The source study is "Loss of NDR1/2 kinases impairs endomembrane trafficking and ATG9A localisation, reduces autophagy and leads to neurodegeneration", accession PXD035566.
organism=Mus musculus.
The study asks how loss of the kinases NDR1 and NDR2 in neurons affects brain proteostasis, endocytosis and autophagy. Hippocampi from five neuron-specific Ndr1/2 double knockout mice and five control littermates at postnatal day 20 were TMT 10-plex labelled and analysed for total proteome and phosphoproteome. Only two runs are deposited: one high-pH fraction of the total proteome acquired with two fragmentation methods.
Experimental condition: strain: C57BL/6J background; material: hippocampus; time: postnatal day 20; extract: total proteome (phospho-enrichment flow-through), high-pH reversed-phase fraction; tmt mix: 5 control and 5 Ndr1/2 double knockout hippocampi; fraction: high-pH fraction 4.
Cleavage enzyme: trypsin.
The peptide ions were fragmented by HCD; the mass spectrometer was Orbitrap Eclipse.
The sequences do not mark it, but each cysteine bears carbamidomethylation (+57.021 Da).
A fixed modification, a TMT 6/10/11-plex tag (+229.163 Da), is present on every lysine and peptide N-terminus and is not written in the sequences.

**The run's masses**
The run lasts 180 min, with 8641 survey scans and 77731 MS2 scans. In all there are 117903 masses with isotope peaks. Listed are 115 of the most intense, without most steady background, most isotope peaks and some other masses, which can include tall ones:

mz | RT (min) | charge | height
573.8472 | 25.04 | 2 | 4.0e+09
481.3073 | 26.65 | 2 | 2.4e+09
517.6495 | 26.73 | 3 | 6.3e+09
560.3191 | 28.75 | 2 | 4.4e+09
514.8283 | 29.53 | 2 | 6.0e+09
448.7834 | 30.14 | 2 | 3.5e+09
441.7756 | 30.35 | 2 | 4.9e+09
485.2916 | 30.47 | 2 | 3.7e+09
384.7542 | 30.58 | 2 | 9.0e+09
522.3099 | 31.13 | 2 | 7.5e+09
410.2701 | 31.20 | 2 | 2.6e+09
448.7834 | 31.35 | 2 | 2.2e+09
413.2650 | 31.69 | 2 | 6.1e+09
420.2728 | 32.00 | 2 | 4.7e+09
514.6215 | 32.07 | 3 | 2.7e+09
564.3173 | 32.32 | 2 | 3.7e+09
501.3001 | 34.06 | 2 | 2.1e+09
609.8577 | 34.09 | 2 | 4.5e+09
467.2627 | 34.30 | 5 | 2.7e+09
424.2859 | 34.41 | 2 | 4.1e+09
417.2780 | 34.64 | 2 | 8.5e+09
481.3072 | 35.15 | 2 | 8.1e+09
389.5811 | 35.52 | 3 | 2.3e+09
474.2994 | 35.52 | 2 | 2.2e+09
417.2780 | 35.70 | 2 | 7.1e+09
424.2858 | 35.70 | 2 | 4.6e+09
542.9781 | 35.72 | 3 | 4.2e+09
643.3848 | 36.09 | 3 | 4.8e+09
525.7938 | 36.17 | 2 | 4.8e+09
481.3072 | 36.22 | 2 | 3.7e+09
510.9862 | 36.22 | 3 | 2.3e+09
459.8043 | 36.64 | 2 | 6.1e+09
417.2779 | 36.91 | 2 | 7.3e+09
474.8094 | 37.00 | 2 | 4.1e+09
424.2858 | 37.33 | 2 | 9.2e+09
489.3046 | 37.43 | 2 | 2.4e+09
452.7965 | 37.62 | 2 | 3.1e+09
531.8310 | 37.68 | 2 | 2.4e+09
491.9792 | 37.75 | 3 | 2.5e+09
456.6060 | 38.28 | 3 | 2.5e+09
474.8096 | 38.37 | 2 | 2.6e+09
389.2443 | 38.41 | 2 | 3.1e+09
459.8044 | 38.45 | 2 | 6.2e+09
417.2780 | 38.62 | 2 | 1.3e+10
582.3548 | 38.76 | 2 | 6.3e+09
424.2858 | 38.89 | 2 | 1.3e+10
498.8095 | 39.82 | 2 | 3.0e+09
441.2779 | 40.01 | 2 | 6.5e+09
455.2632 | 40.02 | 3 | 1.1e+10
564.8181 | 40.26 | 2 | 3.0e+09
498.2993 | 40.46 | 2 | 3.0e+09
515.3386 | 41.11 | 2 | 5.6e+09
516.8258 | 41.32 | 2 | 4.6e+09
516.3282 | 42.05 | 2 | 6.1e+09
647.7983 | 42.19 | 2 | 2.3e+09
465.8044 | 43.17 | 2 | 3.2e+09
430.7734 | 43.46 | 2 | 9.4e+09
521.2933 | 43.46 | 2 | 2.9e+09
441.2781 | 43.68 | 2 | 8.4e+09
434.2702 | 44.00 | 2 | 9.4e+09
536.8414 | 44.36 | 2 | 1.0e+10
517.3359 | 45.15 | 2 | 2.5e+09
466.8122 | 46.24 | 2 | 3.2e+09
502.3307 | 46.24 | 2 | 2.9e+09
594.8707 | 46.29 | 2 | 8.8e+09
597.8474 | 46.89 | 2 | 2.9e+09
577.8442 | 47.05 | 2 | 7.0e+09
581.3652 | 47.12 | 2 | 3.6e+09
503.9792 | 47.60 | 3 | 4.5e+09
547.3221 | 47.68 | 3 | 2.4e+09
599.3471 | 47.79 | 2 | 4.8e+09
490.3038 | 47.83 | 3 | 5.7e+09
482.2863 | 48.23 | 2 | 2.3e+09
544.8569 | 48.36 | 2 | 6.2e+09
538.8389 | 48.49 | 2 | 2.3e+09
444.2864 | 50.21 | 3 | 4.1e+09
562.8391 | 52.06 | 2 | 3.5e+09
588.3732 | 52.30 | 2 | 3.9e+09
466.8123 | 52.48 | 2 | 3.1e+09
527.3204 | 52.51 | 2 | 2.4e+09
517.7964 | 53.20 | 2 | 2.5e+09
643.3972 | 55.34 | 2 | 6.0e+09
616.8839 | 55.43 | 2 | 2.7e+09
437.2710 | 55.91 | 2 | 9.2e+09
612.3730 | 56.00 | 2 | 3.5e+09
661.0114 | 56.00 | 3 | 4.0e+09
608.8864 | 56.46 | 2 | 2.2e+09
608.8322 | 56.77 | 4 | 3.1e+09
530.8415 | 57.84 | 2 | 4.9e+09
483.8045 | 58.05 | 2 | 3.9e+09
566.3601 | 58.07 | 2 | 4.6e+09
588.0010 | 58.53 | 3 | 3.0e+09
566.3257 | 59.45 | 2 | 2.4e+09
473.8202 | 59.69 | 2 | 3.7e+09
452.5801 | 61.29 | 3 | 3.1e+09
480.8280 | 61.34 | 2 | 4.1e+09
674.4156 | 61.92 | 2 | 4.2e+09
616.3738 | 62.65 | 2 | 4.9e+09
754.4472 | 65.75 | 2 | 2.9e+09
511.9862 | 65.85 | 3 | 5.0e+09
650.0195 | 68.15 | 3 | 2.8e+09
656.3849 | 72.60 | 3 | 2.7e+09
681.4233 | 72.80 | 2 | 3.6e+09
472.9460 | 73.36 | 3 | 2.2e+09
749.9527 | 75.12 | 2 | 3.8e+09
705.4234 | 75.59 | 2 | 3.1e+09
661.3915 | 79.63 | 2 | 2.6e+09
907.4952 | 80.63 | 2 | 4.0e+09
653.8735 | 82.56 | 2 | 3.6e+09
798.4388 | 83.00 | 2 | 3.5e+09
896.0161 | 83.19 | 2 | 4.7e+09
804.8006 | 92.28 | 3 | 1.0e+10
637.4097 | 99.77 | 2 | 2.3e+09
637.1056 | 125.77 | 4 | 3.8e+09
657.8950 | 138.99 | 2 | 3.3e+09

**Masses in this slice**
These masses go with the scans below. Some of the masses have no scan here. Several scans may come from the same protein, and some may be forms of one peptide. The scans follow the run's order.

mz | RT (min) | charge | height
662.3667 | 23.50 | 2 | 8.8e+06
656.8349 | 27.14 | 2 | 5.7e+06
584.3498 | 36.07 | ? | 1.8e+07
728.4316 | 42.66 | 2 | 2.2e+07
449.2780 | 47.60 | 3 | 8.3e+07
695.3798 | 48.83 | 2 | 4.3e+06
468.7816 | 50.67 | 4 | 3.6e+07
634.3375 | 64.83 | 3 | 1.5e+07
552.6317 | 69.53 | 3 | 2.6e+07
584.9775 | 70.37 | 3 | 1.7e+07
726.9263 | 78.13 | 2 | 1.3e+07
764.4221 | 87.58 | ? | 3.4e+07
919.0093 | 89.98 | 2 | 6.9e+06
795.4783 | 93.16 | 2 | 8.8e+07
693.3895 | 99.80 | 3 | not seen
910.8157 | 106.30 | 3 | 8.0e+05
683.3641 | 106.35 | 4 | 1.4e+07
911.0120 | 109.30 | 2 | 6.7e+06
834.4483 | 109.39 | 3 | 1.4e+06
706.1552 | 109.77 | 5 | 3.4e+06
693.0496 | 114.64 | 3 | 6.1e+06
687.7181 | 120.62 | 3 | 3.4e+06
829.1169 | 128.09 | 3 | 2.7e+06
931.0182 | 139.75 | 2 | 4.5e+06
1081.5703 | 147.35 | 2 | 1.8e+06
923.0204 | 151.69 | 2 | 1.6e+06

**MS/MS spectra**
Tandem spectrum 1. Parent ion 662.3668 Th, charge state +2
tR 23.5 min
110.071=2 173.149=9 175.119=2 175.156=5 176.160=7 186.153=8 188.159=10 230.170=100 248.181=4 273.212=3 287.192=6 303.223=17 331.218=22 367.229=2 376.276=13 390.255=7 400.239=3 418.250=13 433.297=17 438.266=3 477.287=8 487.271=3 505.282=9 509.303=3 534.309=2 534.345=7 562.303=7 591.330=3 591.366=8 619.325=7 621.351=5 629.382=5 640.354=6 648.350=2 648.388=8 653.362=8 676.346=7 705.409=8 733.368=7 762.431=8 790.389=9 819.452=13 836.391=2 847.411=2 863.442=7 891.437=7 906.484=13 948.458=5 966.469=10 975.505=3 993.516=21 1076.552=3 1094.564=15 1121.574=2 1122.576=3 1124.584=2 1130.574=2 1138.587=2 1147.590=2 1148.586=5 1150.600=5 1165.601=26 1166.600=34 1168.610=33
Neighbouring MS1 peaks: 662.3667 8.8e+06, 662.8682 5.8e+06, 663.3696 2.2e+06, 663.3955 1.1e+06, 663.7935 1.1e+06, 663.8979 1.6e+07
Fragment annotation:
ion	m/z
y1	376.276
y2	433.297
y3	534.345
y4	591.366
y5	648.388
y6	705.409
y7	762.431
y8	819.452
y9	906.484
y10	993.516
b1	331.218
b2	418.250
b3	505.282
b4	562.303
b5	619.325
b6	676.346
b7	733.368
b8	790.389
b9	891.437
b10	948.458
y10-H2O	975.505
b2-H2O	400.239
b3-H2O	487.271
a1	303.223
a2	390.255
a3	477.287
a4	534.309
a5	591.330
a6	648.350
a9	863.442
p-H2O 2+	653.362
intact tag	230.170
Best hit: TSSGGGGGTGK - near certain, 99%
Protein: ERC protein 2 (Erc2, Q6PH08)

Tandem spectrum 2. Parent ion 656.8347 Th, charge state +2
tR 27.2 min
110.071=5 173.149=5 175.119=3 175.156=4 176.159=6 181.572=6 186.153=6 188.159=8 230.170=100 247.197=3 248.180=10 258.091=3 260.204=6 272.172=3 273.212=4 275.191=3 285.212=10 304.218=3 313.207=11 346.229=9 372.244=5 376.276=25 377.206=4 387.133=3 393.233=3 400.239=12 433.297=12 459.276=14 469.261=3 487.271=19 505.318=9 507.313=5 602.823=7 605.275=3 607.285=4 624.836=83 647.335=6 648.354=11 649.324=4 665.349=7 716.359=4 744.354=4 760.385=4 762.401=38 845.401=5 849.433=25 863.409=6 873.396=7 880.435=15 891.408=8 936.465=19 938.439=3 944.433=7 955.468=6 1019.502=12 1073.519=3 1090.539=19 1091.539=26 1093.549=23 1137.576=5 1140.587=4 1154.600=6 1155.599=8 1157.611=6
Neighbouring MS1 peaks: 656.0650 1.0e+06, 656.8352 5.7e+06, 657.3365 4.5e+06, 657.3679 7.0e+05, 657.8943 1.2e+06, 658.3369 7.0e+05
Fragment annotation:
ion	m/z
y1	376.276
y2	505.318
y3	665.349
y4	762.401
y5	849.433
y6	936.465
b1	377.206
y3-H2O	647.335
b2-CH4SO	400.239
b3-CH4SO	487.271
b5-CH4SO	744.354
b6-CH4SO	873.396
p-CH4SO 2+	624.836
intact tag	230.170
Best hit: M(ox)SSPCEK - near certain, 99%
Protein: Ecotropic viral integration site 5 like (Evi5l, H3BKQ3)

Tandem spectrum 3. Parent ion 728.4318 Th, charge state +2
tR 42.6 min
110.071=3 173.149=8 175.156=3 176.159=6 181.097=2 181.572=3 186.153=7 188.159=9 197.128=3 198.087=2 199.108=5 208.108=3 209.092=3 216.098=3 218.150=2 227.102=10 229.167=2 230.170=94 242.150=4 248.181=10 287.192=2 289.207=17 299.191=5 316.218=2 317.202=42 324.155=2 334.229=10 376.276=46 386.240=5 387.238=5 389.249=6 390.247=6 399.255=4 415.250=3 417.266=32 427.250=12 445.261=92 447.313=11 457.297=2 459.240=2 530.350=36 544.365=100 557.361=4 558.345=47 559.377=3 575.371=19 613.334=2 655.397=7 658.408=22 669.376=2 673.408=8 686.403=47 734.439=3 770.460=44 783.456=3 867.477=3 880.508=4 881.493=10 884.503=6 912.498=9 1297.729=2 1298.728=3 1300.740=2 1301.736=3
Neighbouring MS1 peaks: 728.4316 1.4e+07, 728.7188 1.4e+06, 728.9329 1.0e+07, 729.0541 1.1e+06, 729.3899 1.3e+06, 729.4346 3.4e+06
Fragment annotation:
ion	m/z
y1	376.276
y2	447.313
y3	544.365
y4	673.408
y5	770.460
b1	317.202
b2	445.261
b3	558.345
b4	686.403
b5	783.456
b6	912.498
y4-H2O	655.397
y6-H2O	880.508
y6-NH3	881.493
b2-H2O	427.250
b4-NH3	669.376
a1	289.207
a2	417.266
a3	530.350
a4	658.408
a6	884.503
internal-PE-CO	199.108
internal-PE-H2O	209.092
internal-PE	227.102
internal-QL	242.150
internal-PEP	324.155
intact tag	230.170
Best hit: SQLQPEPAK - near certain, 99%
Protein: ERC protein 2 (Erc2, Q6PH08)

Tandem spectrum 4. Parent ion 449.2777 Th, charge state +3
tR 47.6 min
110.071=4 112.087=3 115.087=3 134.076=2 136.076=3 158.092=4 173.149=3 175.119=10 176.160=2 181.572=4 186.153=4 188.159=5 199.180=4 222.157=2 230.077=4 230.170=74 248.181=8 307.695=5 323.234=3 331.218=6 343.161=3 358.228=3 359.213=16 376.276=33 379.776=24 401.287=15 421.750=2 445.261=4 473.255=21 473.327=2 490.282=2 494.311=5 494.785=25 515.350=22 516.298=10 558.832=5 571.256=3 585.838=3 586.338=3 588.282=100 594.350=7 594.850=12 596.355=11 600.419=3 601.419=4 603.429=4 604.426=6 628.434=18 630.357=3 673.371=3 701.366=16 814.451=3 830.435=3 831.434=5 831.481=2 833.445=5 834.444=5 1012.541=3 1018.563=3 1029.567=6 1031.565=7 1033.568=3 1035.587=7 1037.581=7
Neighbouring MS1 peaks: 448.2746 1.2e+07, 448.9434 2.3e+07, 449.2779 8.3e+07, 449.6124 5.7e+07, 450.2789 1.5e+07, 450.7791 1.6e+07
Fragment annotation:
ion	m/z
y1	376.276
y3 2+	323.234
y4 2+	379.776
y6 2+	494.311
b1	359.213
b2	473.255
b3	588.282
b4	701.366
b5	814.451
y2-NH3	515.350
y3-NH3	628.434
b3-NH3	571.256
a1	331.218
a2	445.261
a4	673.371
internal-ND	230.077
internal-NDL	343.161
imm(R-NH3)	112.087
intact tag	230.170
Best hit: ENDLLRK - near certain, 99%
Protein: ERC protein 2 (Erc2, Q6PH08) (or a close relative)

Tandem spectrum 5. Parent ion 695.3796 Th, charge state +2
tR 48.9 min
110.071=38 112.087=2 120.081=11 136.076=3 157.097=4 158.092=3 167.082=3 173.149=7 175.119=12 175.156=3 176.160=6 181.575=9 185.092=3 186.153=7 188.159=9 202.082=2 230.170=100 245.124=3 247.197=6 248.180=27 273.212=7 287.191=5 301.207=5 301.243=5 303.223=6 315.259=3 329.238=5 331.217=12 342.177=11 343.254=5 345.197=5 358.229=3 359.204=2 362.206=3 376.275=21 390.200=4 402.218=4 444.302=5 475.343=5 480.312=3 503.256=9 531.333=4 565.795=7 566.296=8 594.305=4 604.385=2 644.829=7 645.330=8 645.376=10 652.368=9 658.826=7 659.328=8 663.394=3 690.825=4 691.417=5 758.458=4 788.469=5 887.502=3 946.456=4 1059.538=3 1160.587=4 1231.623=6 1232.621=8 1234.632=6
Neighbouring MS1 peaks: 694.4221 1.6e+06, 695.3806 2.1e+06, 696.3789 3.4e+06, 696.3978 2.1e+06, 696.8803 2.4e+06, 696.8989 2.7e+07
Fragment annotation:
ion	m/z
y1	175.119
y3	359.204
y5	503.256
y9	946.456
y10	1059.538
b1	331.217
b2	444.302
b3	531.333
b4	645.376
b5	758.458
b6	887.502
y1-NH3	158.092
y2-NH3	245.124
y3-NH3	342.177
a1	303.223
imm(R-NH3)	112.087
intact tag	230.170
Best hit: TISNLEGSPSR - near certain, 99%
Protein: ERC protein 2 (Erc2, Q6PH08)

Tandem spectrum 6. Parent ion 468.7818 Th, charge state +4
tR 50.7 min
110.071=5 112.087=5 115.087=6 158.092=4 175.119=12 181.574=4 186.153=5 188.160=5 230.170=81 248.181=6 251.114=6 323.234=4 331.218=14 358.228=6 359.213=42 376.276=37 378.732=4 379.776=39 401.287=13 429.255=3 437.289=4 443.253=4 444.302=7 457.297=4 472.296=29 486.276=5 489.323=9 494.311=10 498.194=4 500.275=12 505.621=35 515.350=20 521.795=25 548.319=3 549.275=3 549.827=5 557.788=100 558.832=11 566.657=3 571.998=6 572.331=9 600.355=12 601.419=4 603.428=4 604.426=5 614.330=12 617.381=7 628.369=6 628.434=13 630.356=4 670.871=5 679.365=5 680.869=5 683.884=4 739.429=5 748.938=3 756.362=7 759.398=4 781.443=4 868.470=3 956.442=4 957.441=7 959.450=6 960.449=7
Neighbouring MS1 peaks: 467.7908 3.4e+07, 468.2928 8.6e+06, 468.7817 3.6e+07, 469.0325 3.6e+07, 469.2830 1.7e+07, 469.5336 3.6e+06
Relative to scan 4, the neutral mass is about 526.29 Da heavier. Recurring here: scan 4's b1, y1, y3 2+, y4 2+ and y6 2+.
Fragment annotation:
ion	m/z
y1	376.276
y3 2+	323.234
y4 2+	379.776
y5 2+	437.289
y6 2+	494.311
y7 2+	558.832
b1	359.213
b2	472.296
b3	600.355
b4 2+	378.732
b5 2+	443.253
b6 2+	500.275
b7 2+	557.788
b8 2+	614.330
b9 2+	670.871
y2-NH3	515.350
y3-NH3	628.434
y7-H2O 2+	549.827
y8-NH3 2+	628.369
y10-NH3 2+	748.938
b4-NH3	739.429
b5-NH3	868.470
b7-NH3 2+	549.275
a1	331.218
a2	444.302
imm(R-NH3)	112.087
intact tag	230.170
Best hit: ELQRENDLLRK - near certain, 99%
Protein: ERC protein 2 (Erc2, Q6PH08)

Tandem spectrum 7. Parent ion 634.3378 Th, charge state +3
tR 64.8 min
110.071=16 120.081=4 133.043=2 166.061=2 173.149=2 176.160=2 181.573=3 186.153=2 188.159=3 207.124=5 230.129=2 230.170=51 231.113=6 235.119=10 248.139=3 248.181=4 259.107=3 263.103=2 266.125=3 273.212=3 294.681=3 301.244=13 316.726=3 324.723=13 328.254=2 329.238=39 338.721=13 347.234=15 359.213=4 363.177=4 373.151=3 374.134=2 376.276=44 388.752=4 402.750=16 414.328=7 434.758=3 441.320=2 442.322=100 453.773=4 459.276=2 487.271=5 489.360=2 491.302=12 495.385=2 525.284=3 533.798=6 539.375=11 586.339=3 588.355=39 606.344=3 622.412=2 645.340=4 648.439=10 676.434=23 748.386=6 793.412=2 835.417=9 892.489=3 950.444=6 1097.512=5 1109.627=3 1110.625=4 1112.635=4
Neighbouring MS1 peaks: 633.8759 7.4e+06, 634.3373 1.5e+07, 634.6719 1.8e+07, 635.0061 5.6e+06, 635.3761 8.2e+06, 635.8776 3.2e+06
Fragment annotation:
ion	m/z
y1	376.276
y2	491.302
y3	588.355
y3 2+	294.681
y4	748.386
y5	835.417
y6	950.444
y7	1097.512
b1	329.238
b2	442.322
b3	539.375
b4	676.434
b4 2+	338.721
b5 2+	402.750
b7 2+	533.798
b7-NH3 2+	525.284
a1	301.244
a2	414.328
a4	648.439
internal-PH-CO	207.124
internal-PH	235.119
internal-FD	263.103
internal-HQ	266.125
internal-PHQ	363.177
imm(H)	110.071
imm(F)	120.081
imm(C(cam))	133.043
intact tag	230.170
Best hit: VIPHQFDSCPDK - near certain, 99%
Protein: Ecotropic viral integration site 5 like (Evi5l, H3BKQ3)

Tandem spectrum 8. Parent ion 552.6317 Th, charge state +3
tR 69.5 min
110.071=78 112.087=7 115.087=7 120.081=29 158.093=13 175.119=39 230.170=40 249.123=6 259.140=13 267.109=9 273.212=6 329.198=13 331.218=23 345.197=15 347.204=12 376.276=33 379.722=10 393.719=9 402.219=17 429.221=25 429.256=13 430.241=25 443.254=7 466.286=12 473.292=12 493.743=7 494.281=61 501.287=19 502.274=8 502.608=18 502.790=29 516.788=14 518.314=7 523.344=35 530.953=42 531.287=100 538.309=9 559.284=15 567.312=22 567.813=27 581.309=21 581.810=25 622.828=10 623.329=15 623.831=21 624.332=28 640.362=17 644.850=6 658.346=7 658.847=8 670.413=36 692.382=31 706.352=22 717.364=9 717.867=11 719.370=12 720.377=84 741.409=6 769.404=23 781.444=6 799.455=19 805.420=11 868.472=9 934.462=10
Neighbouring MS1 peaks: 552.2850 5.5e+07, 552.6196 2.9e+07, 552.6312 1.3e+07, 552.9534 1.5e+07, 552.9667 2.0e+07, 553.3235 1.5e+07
Fragment annotation:
ion	m/z
y1	376.276
y2	523.344
y3	670.413
y4	799.455
y7 2+	581.810
b1	331.218
b2	494.281
b4	720.377
b5 2+	429.221
b6 2+	493.743
y4-H2O	781.444
a2	466.286
a4	692.382
imm(H)	110.071
imm(F)	120.081
intact tag	230.170
Best hit: TYPEHEFFK - near certain, 99%
Protein: Ecotropic viral integration site 5 like (Evi5l, H3BKQ3)

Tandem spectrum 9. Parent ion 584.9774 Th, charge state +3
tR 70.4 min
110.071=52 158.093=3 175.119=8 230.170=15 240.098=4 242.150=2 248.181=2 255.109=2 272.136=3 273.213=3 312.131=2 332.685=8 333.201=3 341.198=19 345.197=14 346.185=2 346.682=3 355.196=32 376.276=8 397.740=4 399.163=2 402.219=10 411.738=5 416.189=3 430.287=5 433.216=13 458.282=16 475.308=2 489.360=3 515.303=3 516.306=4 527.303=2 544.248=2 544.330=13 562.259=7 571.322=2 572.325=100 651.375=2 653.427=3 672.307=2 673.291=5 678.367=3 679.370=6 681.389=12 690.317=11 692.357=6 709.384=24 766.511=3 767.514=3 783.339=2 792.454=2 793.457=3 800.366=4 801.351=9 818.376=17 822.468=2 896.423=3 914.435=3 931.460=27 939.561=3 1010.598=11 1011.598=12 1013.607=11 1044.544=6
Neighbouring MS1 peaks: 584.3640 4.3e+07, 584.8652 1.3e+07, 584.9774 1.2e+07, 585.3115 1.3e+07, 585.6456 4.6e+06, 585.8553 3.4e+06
Fragment annotation:
ion	m/z
y1	175.119
y3	346.185
y4	433.216
y5	562.259
y6	690.317
y7	818.376
y8	931.460
y9	1044.544
b1	345.197
b2	458.282
b3	572.325
b4	709.384
b4 2+	355.196
b5	822.468
b5 2+	411.738
y1-NH3	158.093
y2-NH3	272.136
y4-NH3	416.189
y5-H2O	544.248
y6-H2O	672.307
y6-NH3	673.291
y7-H2O	800.366
y7-NH3	801.351
y8-NH3	914.435
b4-NH3	692.357
b4-NH3 2+	346.682
a2	430.287
a3	544.330
a4	681.389
internal-LQ	242.150
imm(H)	110.071
intact tag	230.170
Best hit: DLNHLLQQESGNR - near certain, 99%
Protein: ERC protein 2 (Erc2, Q6PH08)

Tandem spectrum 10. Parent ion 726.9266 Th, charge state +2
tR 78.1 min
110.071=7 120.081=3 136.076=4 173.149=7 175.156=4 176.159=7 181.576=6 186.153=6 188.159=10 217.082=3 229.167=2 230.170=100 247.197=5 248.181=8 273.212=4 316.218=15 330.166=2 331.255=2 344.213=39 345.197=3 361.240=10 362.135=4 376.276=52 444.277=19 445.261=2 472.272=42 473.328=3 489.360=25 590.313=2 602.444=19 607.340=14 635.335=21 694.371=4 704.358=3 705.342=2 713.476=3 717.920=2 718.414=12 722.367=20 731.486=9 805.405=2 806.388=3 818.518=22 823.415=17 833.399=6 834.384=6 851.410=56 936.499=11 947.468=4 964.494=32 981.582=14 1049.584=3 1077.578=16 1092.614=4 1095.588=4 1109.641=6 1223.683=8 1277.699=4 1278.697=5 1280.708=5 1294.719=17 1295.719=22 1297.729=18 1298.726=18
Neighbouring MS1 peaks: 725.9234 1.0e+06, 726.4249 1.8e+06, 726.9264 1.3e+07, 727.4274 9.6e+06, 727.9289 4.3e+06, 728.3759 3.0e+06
Fragment annotation:
ion	m/z
y1	376.276
y2	489.360
y3	602.444
y4	731.486
y5	818.518
y6	981.582
y7	1109.641
b1	344.213
b2	472.272
b3	635.335
b4	722.367
b5	851.410
b6	964.494
b7	1077.578
y4-H2O	713.476
y7-NH3	1092.614
b4-H2O	704.358
b4-NH3	705.342
b5-H2O	833.399
b5-NH3	834.384
b6-NH3	947.468
a1	316.218
a2	444.277
a3	607.340
a4	694.371
a5	823.415
a6	936.499
a7	1049.584
p-H2O 2+	717.920
p-NH3 2+	718.414
internal-SE	217.082
internal-SEL	330.166
imm(Y)	136.076
intact tag	230.170
Best hit: NQYSELLK - near certain, 99%
Protein: Ecotropic viral integration site 5 like (Evi5l, H3BKQ3)

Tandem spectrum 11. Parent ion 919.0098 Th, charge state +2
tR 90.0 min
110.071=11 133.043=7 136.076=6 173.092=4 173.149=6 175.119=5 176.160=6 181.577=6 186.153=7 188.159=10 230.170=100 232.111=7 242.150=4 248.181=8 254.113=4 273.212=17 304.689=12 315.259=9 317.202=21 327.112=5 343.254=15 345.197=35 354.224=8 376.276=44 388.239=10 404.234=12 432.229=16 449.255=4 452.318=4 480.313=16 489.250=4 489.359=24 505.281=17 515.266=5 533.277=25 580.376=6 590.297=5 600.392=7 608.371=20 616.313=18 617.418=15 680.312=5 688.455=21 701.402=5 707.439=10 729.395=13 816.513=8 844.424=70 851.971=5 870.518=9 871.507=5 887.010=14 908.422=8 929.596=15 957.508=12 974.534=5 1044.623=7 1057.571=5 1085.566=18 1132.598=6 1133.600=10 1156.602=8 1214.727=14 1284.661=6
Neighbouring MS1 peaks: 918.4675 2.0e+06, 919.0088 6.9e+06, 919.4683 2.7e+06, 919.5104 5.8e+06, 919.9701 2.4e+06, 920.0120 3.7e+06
Fragment annotation:
ion	m/z
y1	376.276
y2	489.359
y3	617.418
y4	688.455
y5	816.513
y6	929.596
y7	1044.623
b1	345.197
b2	432.229
b3	533.277
b4	680.312
b6	908.422
y3-NH3	600.392
b3-H2O	515.266
b4-CH4SO	616.313
b5-CH4SO	729.395
b6-CH4SO	844.424
b7-CH4SO	957.508
b8-CH4SO	1085.566
b9-CH4SO	1156.602
b10-CH4SO	1284.661
a1	317.202
a2	404.234
a3	505.281
p-CH4SO 2+	887.010
intact tag	230.170
Best hit: DSTM(ox)LDLQAQLK - near certain, 99%
Protein: ERC protein 2 (Erc2, Q6PH08)

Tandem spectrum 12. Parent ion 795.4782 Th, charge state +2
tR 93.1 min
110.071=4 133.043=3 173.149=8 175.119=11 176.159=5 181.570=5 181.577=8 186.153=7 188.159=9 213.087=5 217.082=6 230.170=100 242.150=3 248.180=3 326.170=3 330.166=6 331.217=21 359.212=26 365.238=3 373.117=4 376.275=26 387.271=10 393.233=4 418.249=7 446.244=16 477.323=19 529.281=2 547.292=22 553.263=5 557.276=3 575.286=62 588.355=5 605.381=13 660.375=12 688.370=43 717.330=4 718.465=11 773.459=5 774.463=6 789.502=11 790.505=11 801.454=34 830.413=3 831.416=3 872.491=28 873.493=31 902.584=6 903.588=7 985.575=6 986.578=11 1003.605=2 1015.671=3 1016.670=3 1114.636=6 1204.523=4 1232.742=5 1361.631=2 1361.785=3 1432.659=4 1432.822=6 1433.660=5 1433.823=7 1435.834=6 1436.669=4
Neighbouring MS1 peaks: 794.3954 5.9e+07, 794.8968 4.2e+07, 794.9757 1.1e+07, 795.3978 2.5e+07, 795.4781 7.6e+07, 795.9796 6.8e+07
Fragment annotation:
ion	m/z
y1	376.275
y2	477.323
y3	605.381
y4	718.465
y5	789.502
y6	902.584
y7	1015.671
b1	359.212
b2	446.244
b3	575.286
b4	688.370
b5	801.454
b6	872.491
b7	985.575
y3-NH3	588.355
b3-H2O	557.276
a1	331.217
a2	418.249
a3	547.292
a4	660.375
a5	773.459
internal-SE	217.082
internal-LQ	242.150
internal-SEL	330.166
intact tag	230.170
b6 M+1	873.493
y7 M+1	1016.670
Best hit: ESELLALQTK - near certain, 98%
Protein: ERC protein 2 (Erc2, Q6PH08)

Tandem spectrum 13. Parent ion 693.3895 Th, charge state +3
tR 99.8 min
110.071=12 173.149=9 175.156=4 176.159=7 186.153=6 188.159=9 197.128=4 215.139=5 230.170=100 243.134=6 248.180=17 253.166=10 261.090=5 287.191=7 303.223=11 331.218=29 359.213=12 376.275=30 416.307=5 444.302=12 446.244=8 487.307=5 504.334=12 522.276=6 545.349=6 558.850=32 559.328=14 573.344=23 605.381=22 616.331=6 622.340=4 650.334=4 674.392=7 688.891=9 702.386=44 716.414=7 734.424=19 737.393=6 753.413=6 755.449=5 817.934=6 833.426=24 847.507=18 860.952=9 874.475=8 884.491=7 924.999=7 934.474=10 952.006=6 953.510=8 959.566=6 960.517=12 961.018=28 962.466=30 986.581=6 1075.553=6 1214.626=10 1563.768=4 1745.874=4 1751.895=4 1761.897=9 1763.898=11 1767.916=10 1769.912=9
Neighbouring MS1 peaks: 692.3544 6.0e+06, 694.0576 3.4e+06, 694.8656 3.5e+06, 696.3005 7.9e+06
Fragment annotation:
ion	m/z
y1	376.275
y2	504.334
y3	605.381
y4	734.424
y5	847.507
y7 2+	558.850
y9 2+	688.891
y10 2+	753.413
y11 2+	817.934
y12 2+	874.475
b1	331.218
b2	444.302
b3	573.344
b4	702.386
b5	833.426
b6	962.466
b7	1075.553
b8 2+	616.331
b10 2+	737.393
y2-NH3	487.307
y4-H2O	716.414
y6-NH3	986.581
b8-NH3	1214.626
a1	303.223
a2	416.307
a3	545.349
a4	674.392
a6	934.474
internal-LE-CO	215.139
internal-LE	243.134
internal-EM	261.090
intact tag	230.170
Best hit: TLEEMELRIETQK - near certain, 99%
Protein: ERC protein 2 (Erc2, Q6PH08) (or a close relative)

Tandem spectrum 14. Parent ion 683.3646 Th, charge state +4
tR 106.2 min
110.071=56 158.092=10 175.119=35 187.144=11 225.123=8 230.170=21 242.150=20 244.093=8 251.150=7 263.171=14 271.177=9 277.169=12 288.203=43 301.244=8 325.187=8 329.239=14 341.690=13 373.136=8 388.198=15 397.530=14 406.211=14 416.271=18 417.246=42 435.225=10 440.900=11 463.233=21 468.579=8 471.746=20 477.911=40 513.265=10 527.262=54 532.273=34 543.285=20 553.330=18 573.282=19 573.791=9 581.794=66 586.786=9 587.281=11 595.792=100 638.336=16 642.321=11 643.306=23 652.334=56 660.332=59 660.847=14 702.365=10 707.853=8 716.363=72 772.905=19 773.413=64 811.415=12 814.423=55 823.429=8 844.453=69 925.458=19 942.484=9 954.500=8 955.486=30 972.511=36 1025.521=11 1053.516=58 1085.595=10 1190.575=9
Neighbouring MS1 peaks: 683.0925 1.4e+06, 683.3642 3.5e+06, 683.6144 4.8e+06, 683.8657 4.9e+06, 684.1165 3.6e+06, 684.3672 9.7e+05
Fragment annotation:
ion	m/z
y1	175.119
y2	288.203
y3	417.246
y4	532.273
y5	660.332
y6	773.413
y7	844.453
y8	972.511
y9	1085.595
b1	329.239
b2	416.271
b3	553.330
b3 2+	277.169
b4 2+	341.690
b5	811.415
b5 2+	406.211
b6	925.458
b6 2+	463.233
b7	1053.516
b7 2+	527.262
b8	1190.575
b8 2+	595.792
b8 3+	397.530
b9 2+	652.334
b9 3+	435.225
b10 2+	716.363
b10 3+	477.911
b11 2+	772.905
b12 2+	823.429
y1-NH3	158.092
y2-NH3	271.177
y5-H2O	642.321
y5-NH3	643.306
y8-H2O	954.500
y8-NH3	955.486
b8-H2O 2+	586.786
b8-NH3 2+	587.281
b10-NH3 2+	707.853
b12-H2O 2+	814.423
a1	301.244
a7	1025.521
internal-LQ	242.150
internal-EN	244.093
internal-HL	251.150
internal-EEN	373.136
imm(H)	110.071
intact tag	230.170
Best hit: VSHEENQHLQLTIQALQDELR - near certain, 99%
Protein: ERC protein 2 (Erc2, Q6PH08)

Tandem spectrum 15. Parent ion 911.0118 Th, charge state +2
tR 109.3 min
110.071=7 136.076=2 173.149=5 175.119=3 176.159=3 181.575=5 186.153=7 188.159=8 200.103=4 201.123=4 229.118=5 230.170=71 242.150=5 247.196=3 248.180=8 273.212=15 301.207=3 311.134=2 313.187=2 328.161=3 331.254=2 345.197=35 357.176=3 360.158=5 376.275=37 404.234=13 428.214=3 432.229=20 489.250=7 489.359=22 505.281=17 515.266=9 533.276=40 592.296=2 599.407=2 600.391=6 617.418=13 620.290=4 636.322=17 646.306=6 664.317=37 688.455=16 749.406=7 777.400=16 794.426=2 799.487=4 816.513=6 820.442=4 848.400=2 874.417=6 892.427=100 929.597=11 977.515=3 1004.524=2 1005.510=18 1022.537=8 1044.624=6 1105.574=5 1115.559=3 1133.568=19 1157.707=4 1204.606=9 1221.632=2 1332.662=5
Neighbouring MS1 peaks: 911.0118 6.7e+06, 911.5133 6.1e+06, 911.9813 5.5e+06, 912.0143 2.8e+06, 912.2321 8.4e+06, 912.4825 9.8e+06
Compared with scan 11, this peptide measures about 16.00 Da lighter. Recurring here: scan 11's b3, y1, y2, y3, y4, y5, y6 and y7. Shifted by that mass: that scan's b4 to 664.317, b6 to 892.427.
Fragment annotation:
ion	m/z
y1	376.275
y2	489.359
y3	617.418
y4	688.455
y5	816.513
y6	929.597
y7	1044.624
y8	1157.707
b1	345.197
b2	432.229
b3	533.276
b4	664.317
b5	777.400
b6	892.427
b7	1005.510
b8	1133.568
b9	1204.606
b10	1332.662
y3-H2O	599.407
y3-NH3	600.391
y5-NH3	799.487
b3-H2O	515.266
b4-H2O	646.306
b6-H2O	874.417
b8-H2O	1115.559
a2	404.234
a3	505.281
a4	636.322
a5	749.406
a7	977.515
a8	1105.574
internal-QA	200.103
internal-LD-CO	201.123
internal-LD	229.118
internal-LQ	242.150
internal-LQA	313.187
internal-QAQ	328.161
internal-DLQ	357.176
internal-MLD	360.158
internal-DLQA	428.214
intact tag	230.170
Best hit: DSTMLDLQAQLK - near certain, 99%
Protein: ERC protein 2 (Erc2, Q6PH08)

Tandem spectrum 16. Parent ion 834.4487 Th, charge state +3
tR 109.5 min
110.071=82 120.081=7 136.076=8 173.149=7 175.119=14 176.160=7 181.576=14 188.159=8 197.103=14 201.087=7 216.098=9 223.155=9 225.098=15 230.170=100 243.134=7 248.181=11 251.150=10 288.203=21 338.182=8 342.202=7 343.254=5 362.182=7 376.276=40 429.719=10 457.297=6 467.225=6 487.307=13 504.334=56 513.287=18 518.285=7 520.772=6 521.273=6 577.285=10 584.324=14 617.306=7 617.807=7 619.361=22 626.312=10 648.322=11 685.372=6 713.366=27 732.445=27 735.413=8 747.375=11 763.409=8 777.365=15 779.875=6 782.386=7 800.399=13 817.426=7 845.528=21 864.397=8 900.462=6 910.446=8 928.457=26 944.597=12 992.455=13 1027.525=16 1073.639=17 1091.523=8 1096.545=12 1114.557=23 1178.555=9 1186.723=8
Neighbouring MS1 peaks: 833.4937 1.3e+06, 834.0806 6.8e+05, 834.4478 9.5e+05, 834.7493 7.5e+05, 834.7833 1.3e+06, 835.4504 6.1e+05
Fragment annotation:
ion	m/z
y1	376.276
y2	504.334
y3	619.361
y4	732.445
y5	845.528
y6	944.597
y7	1073.639
y8	1186.723
y16 3+	685.372
b3	577.285
b4	648.322
b5	777.365
b6	864.397
b7	992.455
b8	1091.523
b9	1178.555
y2-NH3	487.307
b3-CH4SO	513.287
b4-CH4SO	584.324
b5-CH4SO	713.366
b6-CH4SO	800.399
b7-CH4SO	928.457
b8-CH4SO	1027.525
b9-CH4SO	1114.557
internal-SHL	338.182
internal-LEV	342.202
internal-SHLE	467.225
imm(H)	110.071
intact tag	230.170
Best hit: M(ox)AEAESQVSHLEVILDQK - near certain, 99%
Protein: ERC protein 2 (Erc2, Q6PH08)

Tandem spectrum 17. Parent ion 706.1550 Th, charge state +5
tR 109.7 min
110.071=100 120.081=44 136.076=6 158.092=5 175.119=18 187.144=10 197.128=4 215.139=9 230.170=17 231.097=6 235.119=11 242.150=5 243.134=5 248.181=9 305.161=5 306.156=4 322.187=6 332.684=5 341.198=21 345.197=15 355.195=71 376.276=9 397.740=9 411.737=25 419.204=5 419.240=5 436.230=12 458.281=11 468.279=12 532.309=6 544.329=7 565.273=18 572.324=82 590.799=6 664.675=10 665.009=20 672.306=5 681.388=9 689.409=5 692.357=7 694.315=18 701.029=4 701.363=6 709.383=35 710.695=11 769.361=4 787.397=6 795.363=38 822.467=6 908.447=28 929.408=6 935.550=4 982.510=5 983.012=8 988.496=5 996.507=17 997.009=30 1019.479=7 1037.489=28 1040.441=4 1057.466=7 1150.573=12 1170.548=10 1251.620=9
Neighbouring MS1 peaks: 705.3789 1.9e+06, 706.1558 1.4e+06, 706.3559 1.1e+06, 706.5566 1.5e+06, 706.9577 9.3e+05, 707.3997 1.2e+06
Compared with scan 9, this peptide measures about 1773.83 Da heavier. Recurring here: scan 9's b1, b2, b3, b4, b4 2+, b5, b5 2+ and y1.
Fragment annotation:
ion	m/z
y1	175.119
y2	322.187
y3	436.230
y4	565.273
y5	694.315
y6	795.363
y7	908.447
y8	1037.489
y9	1150.573
y10	1251.620
b1	345.197
b2	458.281
b3	572.324
b4	709.383
b4 2+	355.195
b5	822.467
b5 2+	411.737
b6	935.550
b6 2+	468.279
b7 2+	532.309
b16 2+	996.507
b16 3+	664.675
y1-NH3	158.092
y2-NH3	305.161
y3-NH3	419.204
y8-H2O	1019.479
b4-NH3	692.357
a3	544.329
a4	681.388
internal-TI-CO	187.144
internal-TI-H2O	197.128
internal-TI	215.139
internal-TE	231.097
internal-LQ	242.150
internal-IE	243.134
imm(H)	110.071
imm(F)	120.081
intact tag	230.170
b16 3+ M+1	665.009
b16 2+ M+1	997.009
Best hit: DLNHLLQQESGNRGAEHFTIELTEENFR - near certain, 99%
Protein: ERC protein 2 (Erc2, Q6PH08)

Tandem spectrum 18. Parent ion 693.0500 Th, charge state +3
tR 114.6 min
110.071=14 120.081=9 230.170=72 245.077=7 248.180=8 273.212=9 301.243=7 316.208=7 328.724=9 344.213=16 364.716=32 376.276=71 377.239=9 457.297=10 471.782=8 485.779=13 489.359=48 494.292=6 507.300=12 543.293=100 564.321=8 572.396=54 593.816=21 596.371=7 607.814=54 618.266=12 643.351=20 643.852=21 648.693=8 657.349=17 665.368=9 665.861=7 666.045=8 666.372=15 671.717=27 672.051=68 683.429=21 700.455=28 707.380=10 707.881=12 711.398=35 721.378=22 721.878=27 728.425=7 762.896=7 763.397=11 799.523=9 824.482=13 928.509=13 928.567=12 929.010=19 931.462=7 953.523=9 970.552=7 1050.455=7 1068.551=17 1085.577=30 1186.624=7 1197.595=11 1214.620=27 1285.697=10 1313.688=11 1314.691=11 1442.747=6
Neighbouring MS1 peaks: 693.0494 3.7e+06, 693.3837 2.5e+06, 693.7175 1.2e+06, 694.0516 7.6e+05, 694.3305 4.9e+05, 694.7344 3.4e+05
Fragment annotation:
ion	m/z
y1	376.276
y2	489.359
b1	344.213
b2	457.297
b4	728.425
b4 2+	364.716
b6	970.552
b6 2+	485.779
b7	1085.577
b7 2+	543.293
b8	1214.620
b8 2+	607.814
b9	1313.688
b9 2+	657.349
b10 2+	721.378
y3-CH4SO	572.396
y4-CH4SO	700.455
y5-CH4SO	799.523
y6-CH4SO	928.567
b3-NH3	596.371
b4-NH3	711.398
b5-NH3	824.482
b6-NH3	953.523
b7-NH3	1068.551
b8-NH3	1197.595
a8	1186.624
a9	1285.697
p-CH4SO 3+	671.717
internal-ED	245.077
intact tag	230.170
b10 2+ M+1	721.878
b9 M+1	1314.691
Best hit: NIRDLEDEVQM(ox)LK - near certain, 99%
Protein: ERC protein 2 (Erc2, Q6PH08)

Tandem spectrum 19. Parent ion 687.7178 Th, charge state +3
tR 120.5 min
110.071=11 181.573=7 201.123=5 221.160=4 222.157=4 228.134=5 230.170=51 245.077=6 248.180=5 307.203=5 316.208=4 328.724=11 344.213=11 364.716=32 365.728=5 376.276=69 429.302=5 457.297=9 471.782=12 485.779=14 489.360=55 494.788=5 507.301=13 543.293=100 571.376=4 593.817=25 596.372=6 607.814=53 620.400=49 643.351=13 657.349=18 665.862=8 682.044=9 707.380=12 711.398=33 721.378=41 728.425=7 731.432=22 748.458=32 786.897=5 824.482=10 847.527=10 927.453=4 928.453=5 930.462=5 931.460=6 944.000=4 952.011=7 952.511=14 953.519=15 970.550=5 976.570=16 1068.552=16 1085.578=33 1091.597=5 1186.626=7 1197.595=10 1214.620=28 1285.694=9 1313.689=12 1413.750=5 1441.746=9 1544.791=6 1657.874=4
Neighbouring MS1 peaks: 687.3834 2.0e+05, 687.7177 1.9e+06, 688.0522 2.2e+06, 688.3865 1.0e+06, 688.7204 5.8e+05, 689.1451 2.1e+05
Relative to scan 18, this peptide measures about 16.00 Da lighter. Recurring here: scan 18's b7 2+, b8, b8 2+, b9, b9 2+, b10 2+, y1 and y2.
Fragment annotation:
ion	m/z
y1	376.276
y2	489.360
y3	620.400
y4	748.458
y5	847.527
y6	976.570
y7	1091.597
b1	344.213
b2	457.297
b3 2+	307.203
b4	728.425
b4 2+	364.716
b6	970.550
b6 2+	485.779
b7	1085.578
b7 2+	543.293
b8	1214.620
b8 2+	607.814
b9	1313.689
b9 2+	657.349
b10	1441.746
b10 2+	721.378
b11 2+	786.897
y4-NH3	731.432
b3-NH3	596.372
b4-NH3	711.398
b5-NH3	824.482
b6-NH3	953.519
b7-NH3	1068.552
b8-NH3	1197.595
a2	429.302
a8	1186.626
a9	1285.694
a10	1413.750
p-NH3 3+	682.044
internal-VQ	228.134
internal-ED	245.077
intact tag	230.170
Best hit: NIRDLEDEVQMLK - near certain, 99%
Protein: ERC protein 2 (Erc2, Q6PH08)

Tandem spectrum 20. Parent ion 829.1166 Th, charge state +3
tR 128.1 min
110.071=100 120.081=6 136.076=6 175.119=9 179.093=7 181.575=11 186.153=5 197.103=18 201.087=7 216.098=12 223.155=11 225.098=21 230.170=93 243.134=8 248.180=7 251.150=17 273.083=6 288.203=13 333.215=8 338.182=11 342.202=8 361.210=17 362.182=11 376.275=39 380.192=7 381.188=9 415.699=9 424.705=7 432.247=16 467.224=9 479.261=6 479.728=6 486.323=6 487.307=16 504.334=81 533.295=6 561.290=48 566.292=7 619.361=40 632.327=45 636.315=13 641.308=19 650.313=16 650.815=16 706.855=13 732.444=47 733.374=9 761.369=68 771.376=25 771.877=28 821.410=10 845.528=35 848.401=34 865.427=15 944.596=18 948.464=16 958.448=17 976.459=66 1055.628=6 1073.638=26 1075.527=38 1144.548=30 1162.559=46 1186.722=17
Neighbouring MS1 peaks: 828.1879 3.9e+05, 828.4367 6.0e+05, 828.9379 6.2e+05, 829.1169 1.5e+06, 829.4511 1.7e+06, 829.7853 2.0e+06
Relative to scan 16, the neutral mass is about 16.00 Da lighter. Shared peaks include scan 16's y1, y2, y3, y4, y5, y6, y7 and y8. Moved by the same mass: that scan's b3 to 561.290, b4 to 632.327, b5 to 761.369, b6 to 848.401, b7 to 976.459.
Fragment annotation:
ion	m/z
y1	376.275
y2	504.334
y3	619.361
y4	732.444
y5	845.528
y6	944.596
y7	1073.638
y8	1186.722
b1	361.210
b2	432.247
b3	561.290
b4	632.327
b5	761.369
b6	848.401
b7	976.459
b8	1075.527
b9	1162.559
b10 2+	650.313
b11 2+	706.855
b12 2+	771.376
y2-H2O	486.323
y2-NH3	487.307
y7-H2O	1055.628
b7-H2O	958.448
b9-H2O	1144.548
b10-H2O 2+	641.308
a1	333.215
a3	533.295
a5	733.374
a7	948.464
internal-SH-CO	197.103
internal-AE	201.087
internal-SQ	216.098
internal-HL-CO	223.155
internal-SH	225.098
internal-LE	243.134
internal-HL	251.150
internal-SHL	338.182
internal-LEV	342.202
internal-HLE-H2O	362.182
internal-HLE	380.192
internal-SHLE	467.224
internal-HLEV	479.261
imm(H)	110.071
intact tag	230.170
b10 2+ M+1	650.815
b12 2+ M+1	771.877
Best hit: MAEAESQVSHLEVILDQK - near certain, 99%
Protein: ERC protein 2 (Erc2, Q6PH08)

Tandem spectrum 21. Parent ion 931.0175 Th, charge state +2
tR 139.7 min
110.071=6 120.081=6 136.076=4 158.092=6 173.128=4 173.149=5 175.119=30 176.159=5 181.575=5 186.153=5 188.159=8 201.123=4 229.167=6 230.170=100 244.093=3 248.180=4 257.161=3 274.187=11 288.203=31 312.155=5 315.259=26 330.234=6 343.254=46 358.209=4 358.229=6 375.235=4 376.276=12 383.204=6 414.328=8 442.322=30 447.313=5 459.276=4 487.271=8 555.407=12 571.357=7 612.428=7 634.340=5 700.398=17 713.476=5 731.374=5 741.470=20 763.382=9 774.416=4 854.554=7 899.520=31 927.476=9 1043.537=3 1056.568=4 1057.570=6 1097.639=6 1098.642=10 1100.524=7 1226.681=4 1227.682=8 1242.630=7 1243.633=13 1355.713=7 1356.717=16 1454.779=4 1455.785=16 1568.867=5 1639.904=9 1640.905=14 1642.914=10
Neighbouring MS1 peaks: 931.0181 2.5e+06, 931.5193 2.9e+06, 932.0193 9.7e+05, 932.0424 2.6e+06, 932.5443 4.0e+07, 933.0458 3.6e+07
Fragment annotation:
ion	m/z
y1	175.119
y2	274.187
y3	375.235
b1	343.254
b2	442.322
b3	555.407
b4	612.428
b5	741.470
b6	854.554
b8	1097.639
b9	1226.681
y1-NH3	158.092
y2-NH3	257.161
y3-NH3	358.209
y5-CH4SO	571.357
y6-CH4SO	700.398
y9-CH4SO	1056.568
y11-CH4SO	1242.630
y12-CH4SO	1355.713
y13-CH4SO	1454.779
a1	315.259
a2	414.328
a5	713.476
intact tag	230.170
Best hit: LVLGELQDELM(ox)TVR - near certain, 99%
Protein: Ecotropic viral integration site 5 like (Evi5l, H3BKQ3)

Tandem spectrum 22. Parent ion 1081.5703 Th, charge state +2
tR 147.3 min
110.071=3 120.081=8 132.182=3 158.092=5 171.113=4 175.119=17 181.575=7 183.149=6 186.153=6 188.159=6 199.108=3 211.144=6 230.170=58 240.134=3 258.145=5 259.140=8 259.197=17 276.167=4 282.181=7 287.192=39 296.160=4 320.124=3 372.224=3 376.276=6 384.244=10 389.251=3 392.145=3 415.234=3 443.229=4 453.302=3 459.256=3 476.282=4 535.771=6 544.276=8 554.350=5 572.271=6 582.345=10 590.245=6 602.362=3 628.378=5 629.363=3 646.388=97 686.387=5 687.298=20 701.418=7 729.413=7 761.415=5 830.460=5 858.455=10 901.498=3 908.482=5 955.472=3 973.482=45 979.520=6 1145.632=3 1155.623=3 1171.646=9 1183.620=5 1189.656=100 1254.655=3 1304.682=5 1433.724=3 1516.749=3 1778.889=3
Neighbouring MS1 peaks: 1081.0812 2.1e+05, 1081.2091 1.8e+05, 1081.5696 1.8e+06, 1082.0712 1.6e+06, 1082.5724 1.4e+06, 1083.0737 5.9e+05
Fragment annotation:
ion	m/z
y1	175.119
y2	276.167
y3	389.251
y4	476.282
y6	646.388
y7	761.415
y8	908.482
y9	979.520
y11	1189.656
y12	1304.682
y13	1433.724
y16	1778.889
b1	287.192
b2	384.244
b4	582.345
b5	729.413
b6	858.455
b7	973.482
b9	1183.620
b10	1254.655
b12	1516.749
y1-NH3	158.092
y2-NH3	259.140
y3-NH3	372.224
y4-NH3	459.256
y6-H2O	628.378
y6-NH3	629.363
y11-H2O	1171.646
b7-H2O	955.472
a1	259.197
a3	453.302
a4	554.350
a5	701.418
a6	830.460
a9	1155.623
internal-GL	171.113
internal-PL-CO	183.149
internal-PT	199.108
internal-PL	211.144
internal-GLS-H2O	240.134
internal-GLS	258.145
internal-PLA	282.181
internal-PPT	296.160
internal-FDG	320.124
internal-FED	392.145
internal-PPTF	443.229
internal-PLAFD	544.276
internal-PPTFE	572.271
internal-PTFED	590.245
internal-PPTFED	687.298
imm(F)	120.081
intact tag	230.170
Best hit: GPPTFEDPLAFDGLSLTR - near certain, 99%
Protein: Ecotropic viral integration site 5 like (Evi5l, H3BKQ3)

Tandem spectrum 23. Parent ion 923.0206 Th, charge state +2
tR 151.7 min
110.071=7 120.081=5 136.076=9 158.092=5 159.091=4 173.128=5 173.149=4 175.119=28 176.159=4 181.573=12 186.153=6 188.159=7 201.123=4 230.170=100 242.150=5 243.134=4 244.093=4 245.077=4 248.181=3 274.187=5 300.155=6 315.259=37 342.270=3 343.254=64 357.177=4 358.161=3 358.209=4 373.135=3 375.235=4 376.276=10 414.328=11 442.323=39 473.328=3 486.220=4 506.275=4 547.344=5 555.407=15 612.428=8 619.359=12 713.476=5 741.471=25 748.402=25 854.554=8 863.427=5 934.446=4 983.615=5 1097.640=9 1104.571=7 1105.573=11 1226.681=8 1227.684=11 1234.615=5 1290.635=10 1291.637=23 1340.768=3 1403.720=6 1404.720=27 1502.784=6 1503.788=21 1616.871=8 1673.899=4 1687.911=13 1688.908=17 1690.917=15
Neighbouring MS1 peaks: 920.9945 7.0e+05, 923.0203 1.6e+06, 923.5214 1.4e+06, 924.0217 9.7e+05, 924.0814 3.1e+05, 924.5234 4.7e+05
Relative to scan 21, the neutral mass is about 15.99 Da lighter. Shared peaks include scan 21's b4, b5, b6, b8, b9, y1, y2 and y3.
Fragment annotation:
ion	m/z
y1	175.119
y2	274.187
y3	375.235
y4	506.275
y5	619.359
y6	748.402
y7	863.427
y9	1104.571
y11	1290.635
y12	1403.720
y13	1502.784
b1	343.254
b2	442.323
b3	555.407
b4	612.428
b5	741.471
b6	854.554
b8	1097.640
b9	1226.681
y1-NH3	158.092
y3-NH3	358.209
a1	315.259
a2	414.328
a5	713.476
internal-TV-CO	173.128
internal-TV	201.123
internal-LQ	242.150
internal-EL	243.134
internal-QD	244.093
internal-DE	245.077
internal-LGE	300.155
internal-LQD	357.177
internal-DEL	358.161
internal-QDE	373.135
internal-ELQD	486.220
intact tag	230.170
b9 M+1	1227.684
Best hit: LVLGELQDELMTVR - near certain, 99%
Protein: Ecotropic viral integration site 5 like (Evi5l, H3BKQ3)

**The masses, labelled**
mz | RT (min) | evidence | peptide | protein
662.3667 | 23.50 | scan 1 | TSSGGGGGTGK | Erc2
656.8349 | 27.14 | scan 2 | M(ox)SSPCEK | Evi5l
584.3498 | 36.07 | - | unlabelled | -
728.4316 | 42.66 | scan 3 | SQLQPEPAK | Erc2
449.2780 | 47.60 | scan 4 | ENDLLRK | Erc2 (or a close relative)
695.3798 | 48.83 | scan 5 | TISNLEGSPSR | Erc2
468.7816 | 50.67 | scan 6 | ELQRENDLLRK | Erc2
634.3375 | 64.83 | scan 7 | VIPHQFDSCPDK | Evi5l
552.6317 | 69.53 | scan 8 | TYPEHEFFK | Evi5l
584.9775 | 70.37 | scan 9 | DLNHLLQQESGNR | Erc2
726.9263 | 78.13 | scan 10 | NQYSELLK | Evi5l
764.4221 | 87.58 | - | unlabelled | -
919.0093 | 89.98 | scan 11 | DSTM(ox)LDLQAQLK | Erc2
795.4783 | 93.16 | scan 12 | ESELLALQTK | Erc2
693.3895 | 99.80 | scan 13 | TLEEMELRIETQK | Erc2 (or a close relative)
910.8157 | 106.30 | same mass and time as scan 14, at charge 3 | VSHEENQHLQLTIQALQDELR | Erc2
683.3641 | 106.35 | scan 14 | VSHEENQHLQLTIQALQDELR | Erc2
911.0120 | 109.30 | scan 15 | DSTMLDLQAQLK | Erc2
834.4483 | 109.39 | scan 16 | M(ox)AEAESQVSHLEVILDQK | Erc2
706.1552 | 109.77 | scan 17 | DLNHLLQQESGNRGAEHFTIELTEENFR | Erc2
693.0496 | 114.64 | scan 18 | NIRDLEDEVQM(ox)LK | Erc2
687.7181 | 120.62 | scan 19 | NIRDLEDEVQMLK | Erc2
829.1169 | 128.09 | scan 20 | MAEAESQVSHLEVILDQK | Erc2
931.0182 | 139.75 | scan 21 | LVLGELQDELM(ox)TVR | Evi5l
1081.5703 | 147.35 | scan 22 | GPPTFEDPLAFDGLSLTR | Evi5l
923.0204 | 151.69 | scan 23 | LVLGELQDELMTVR | Evi5l

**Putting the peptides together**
- Scans 1, 3, 4, 5, 6, 9, 11, 12, 13, 14, 15, 16, 17, 18, 19 and 20: 13 peptides of ERC protein 2 (Erc2, Q6PH08). These scans cover residues 7-17, 32-42, 144-166, 213-233, 237-264, 283-295, 332-349, 364-372, 393-405 and 447-456 of its 957 residues. 2 of the peptides could also come from a close relative.
- Scans 2, 7, 8, 10, 21, 22 and 23: 6 peptides of Ecotropic viral integration site 5 like (Evi5l, H3BKQ3). These scans cover residues 138-152, 161-169, 334-345, 564-577 and 719-736 of its 808 residues.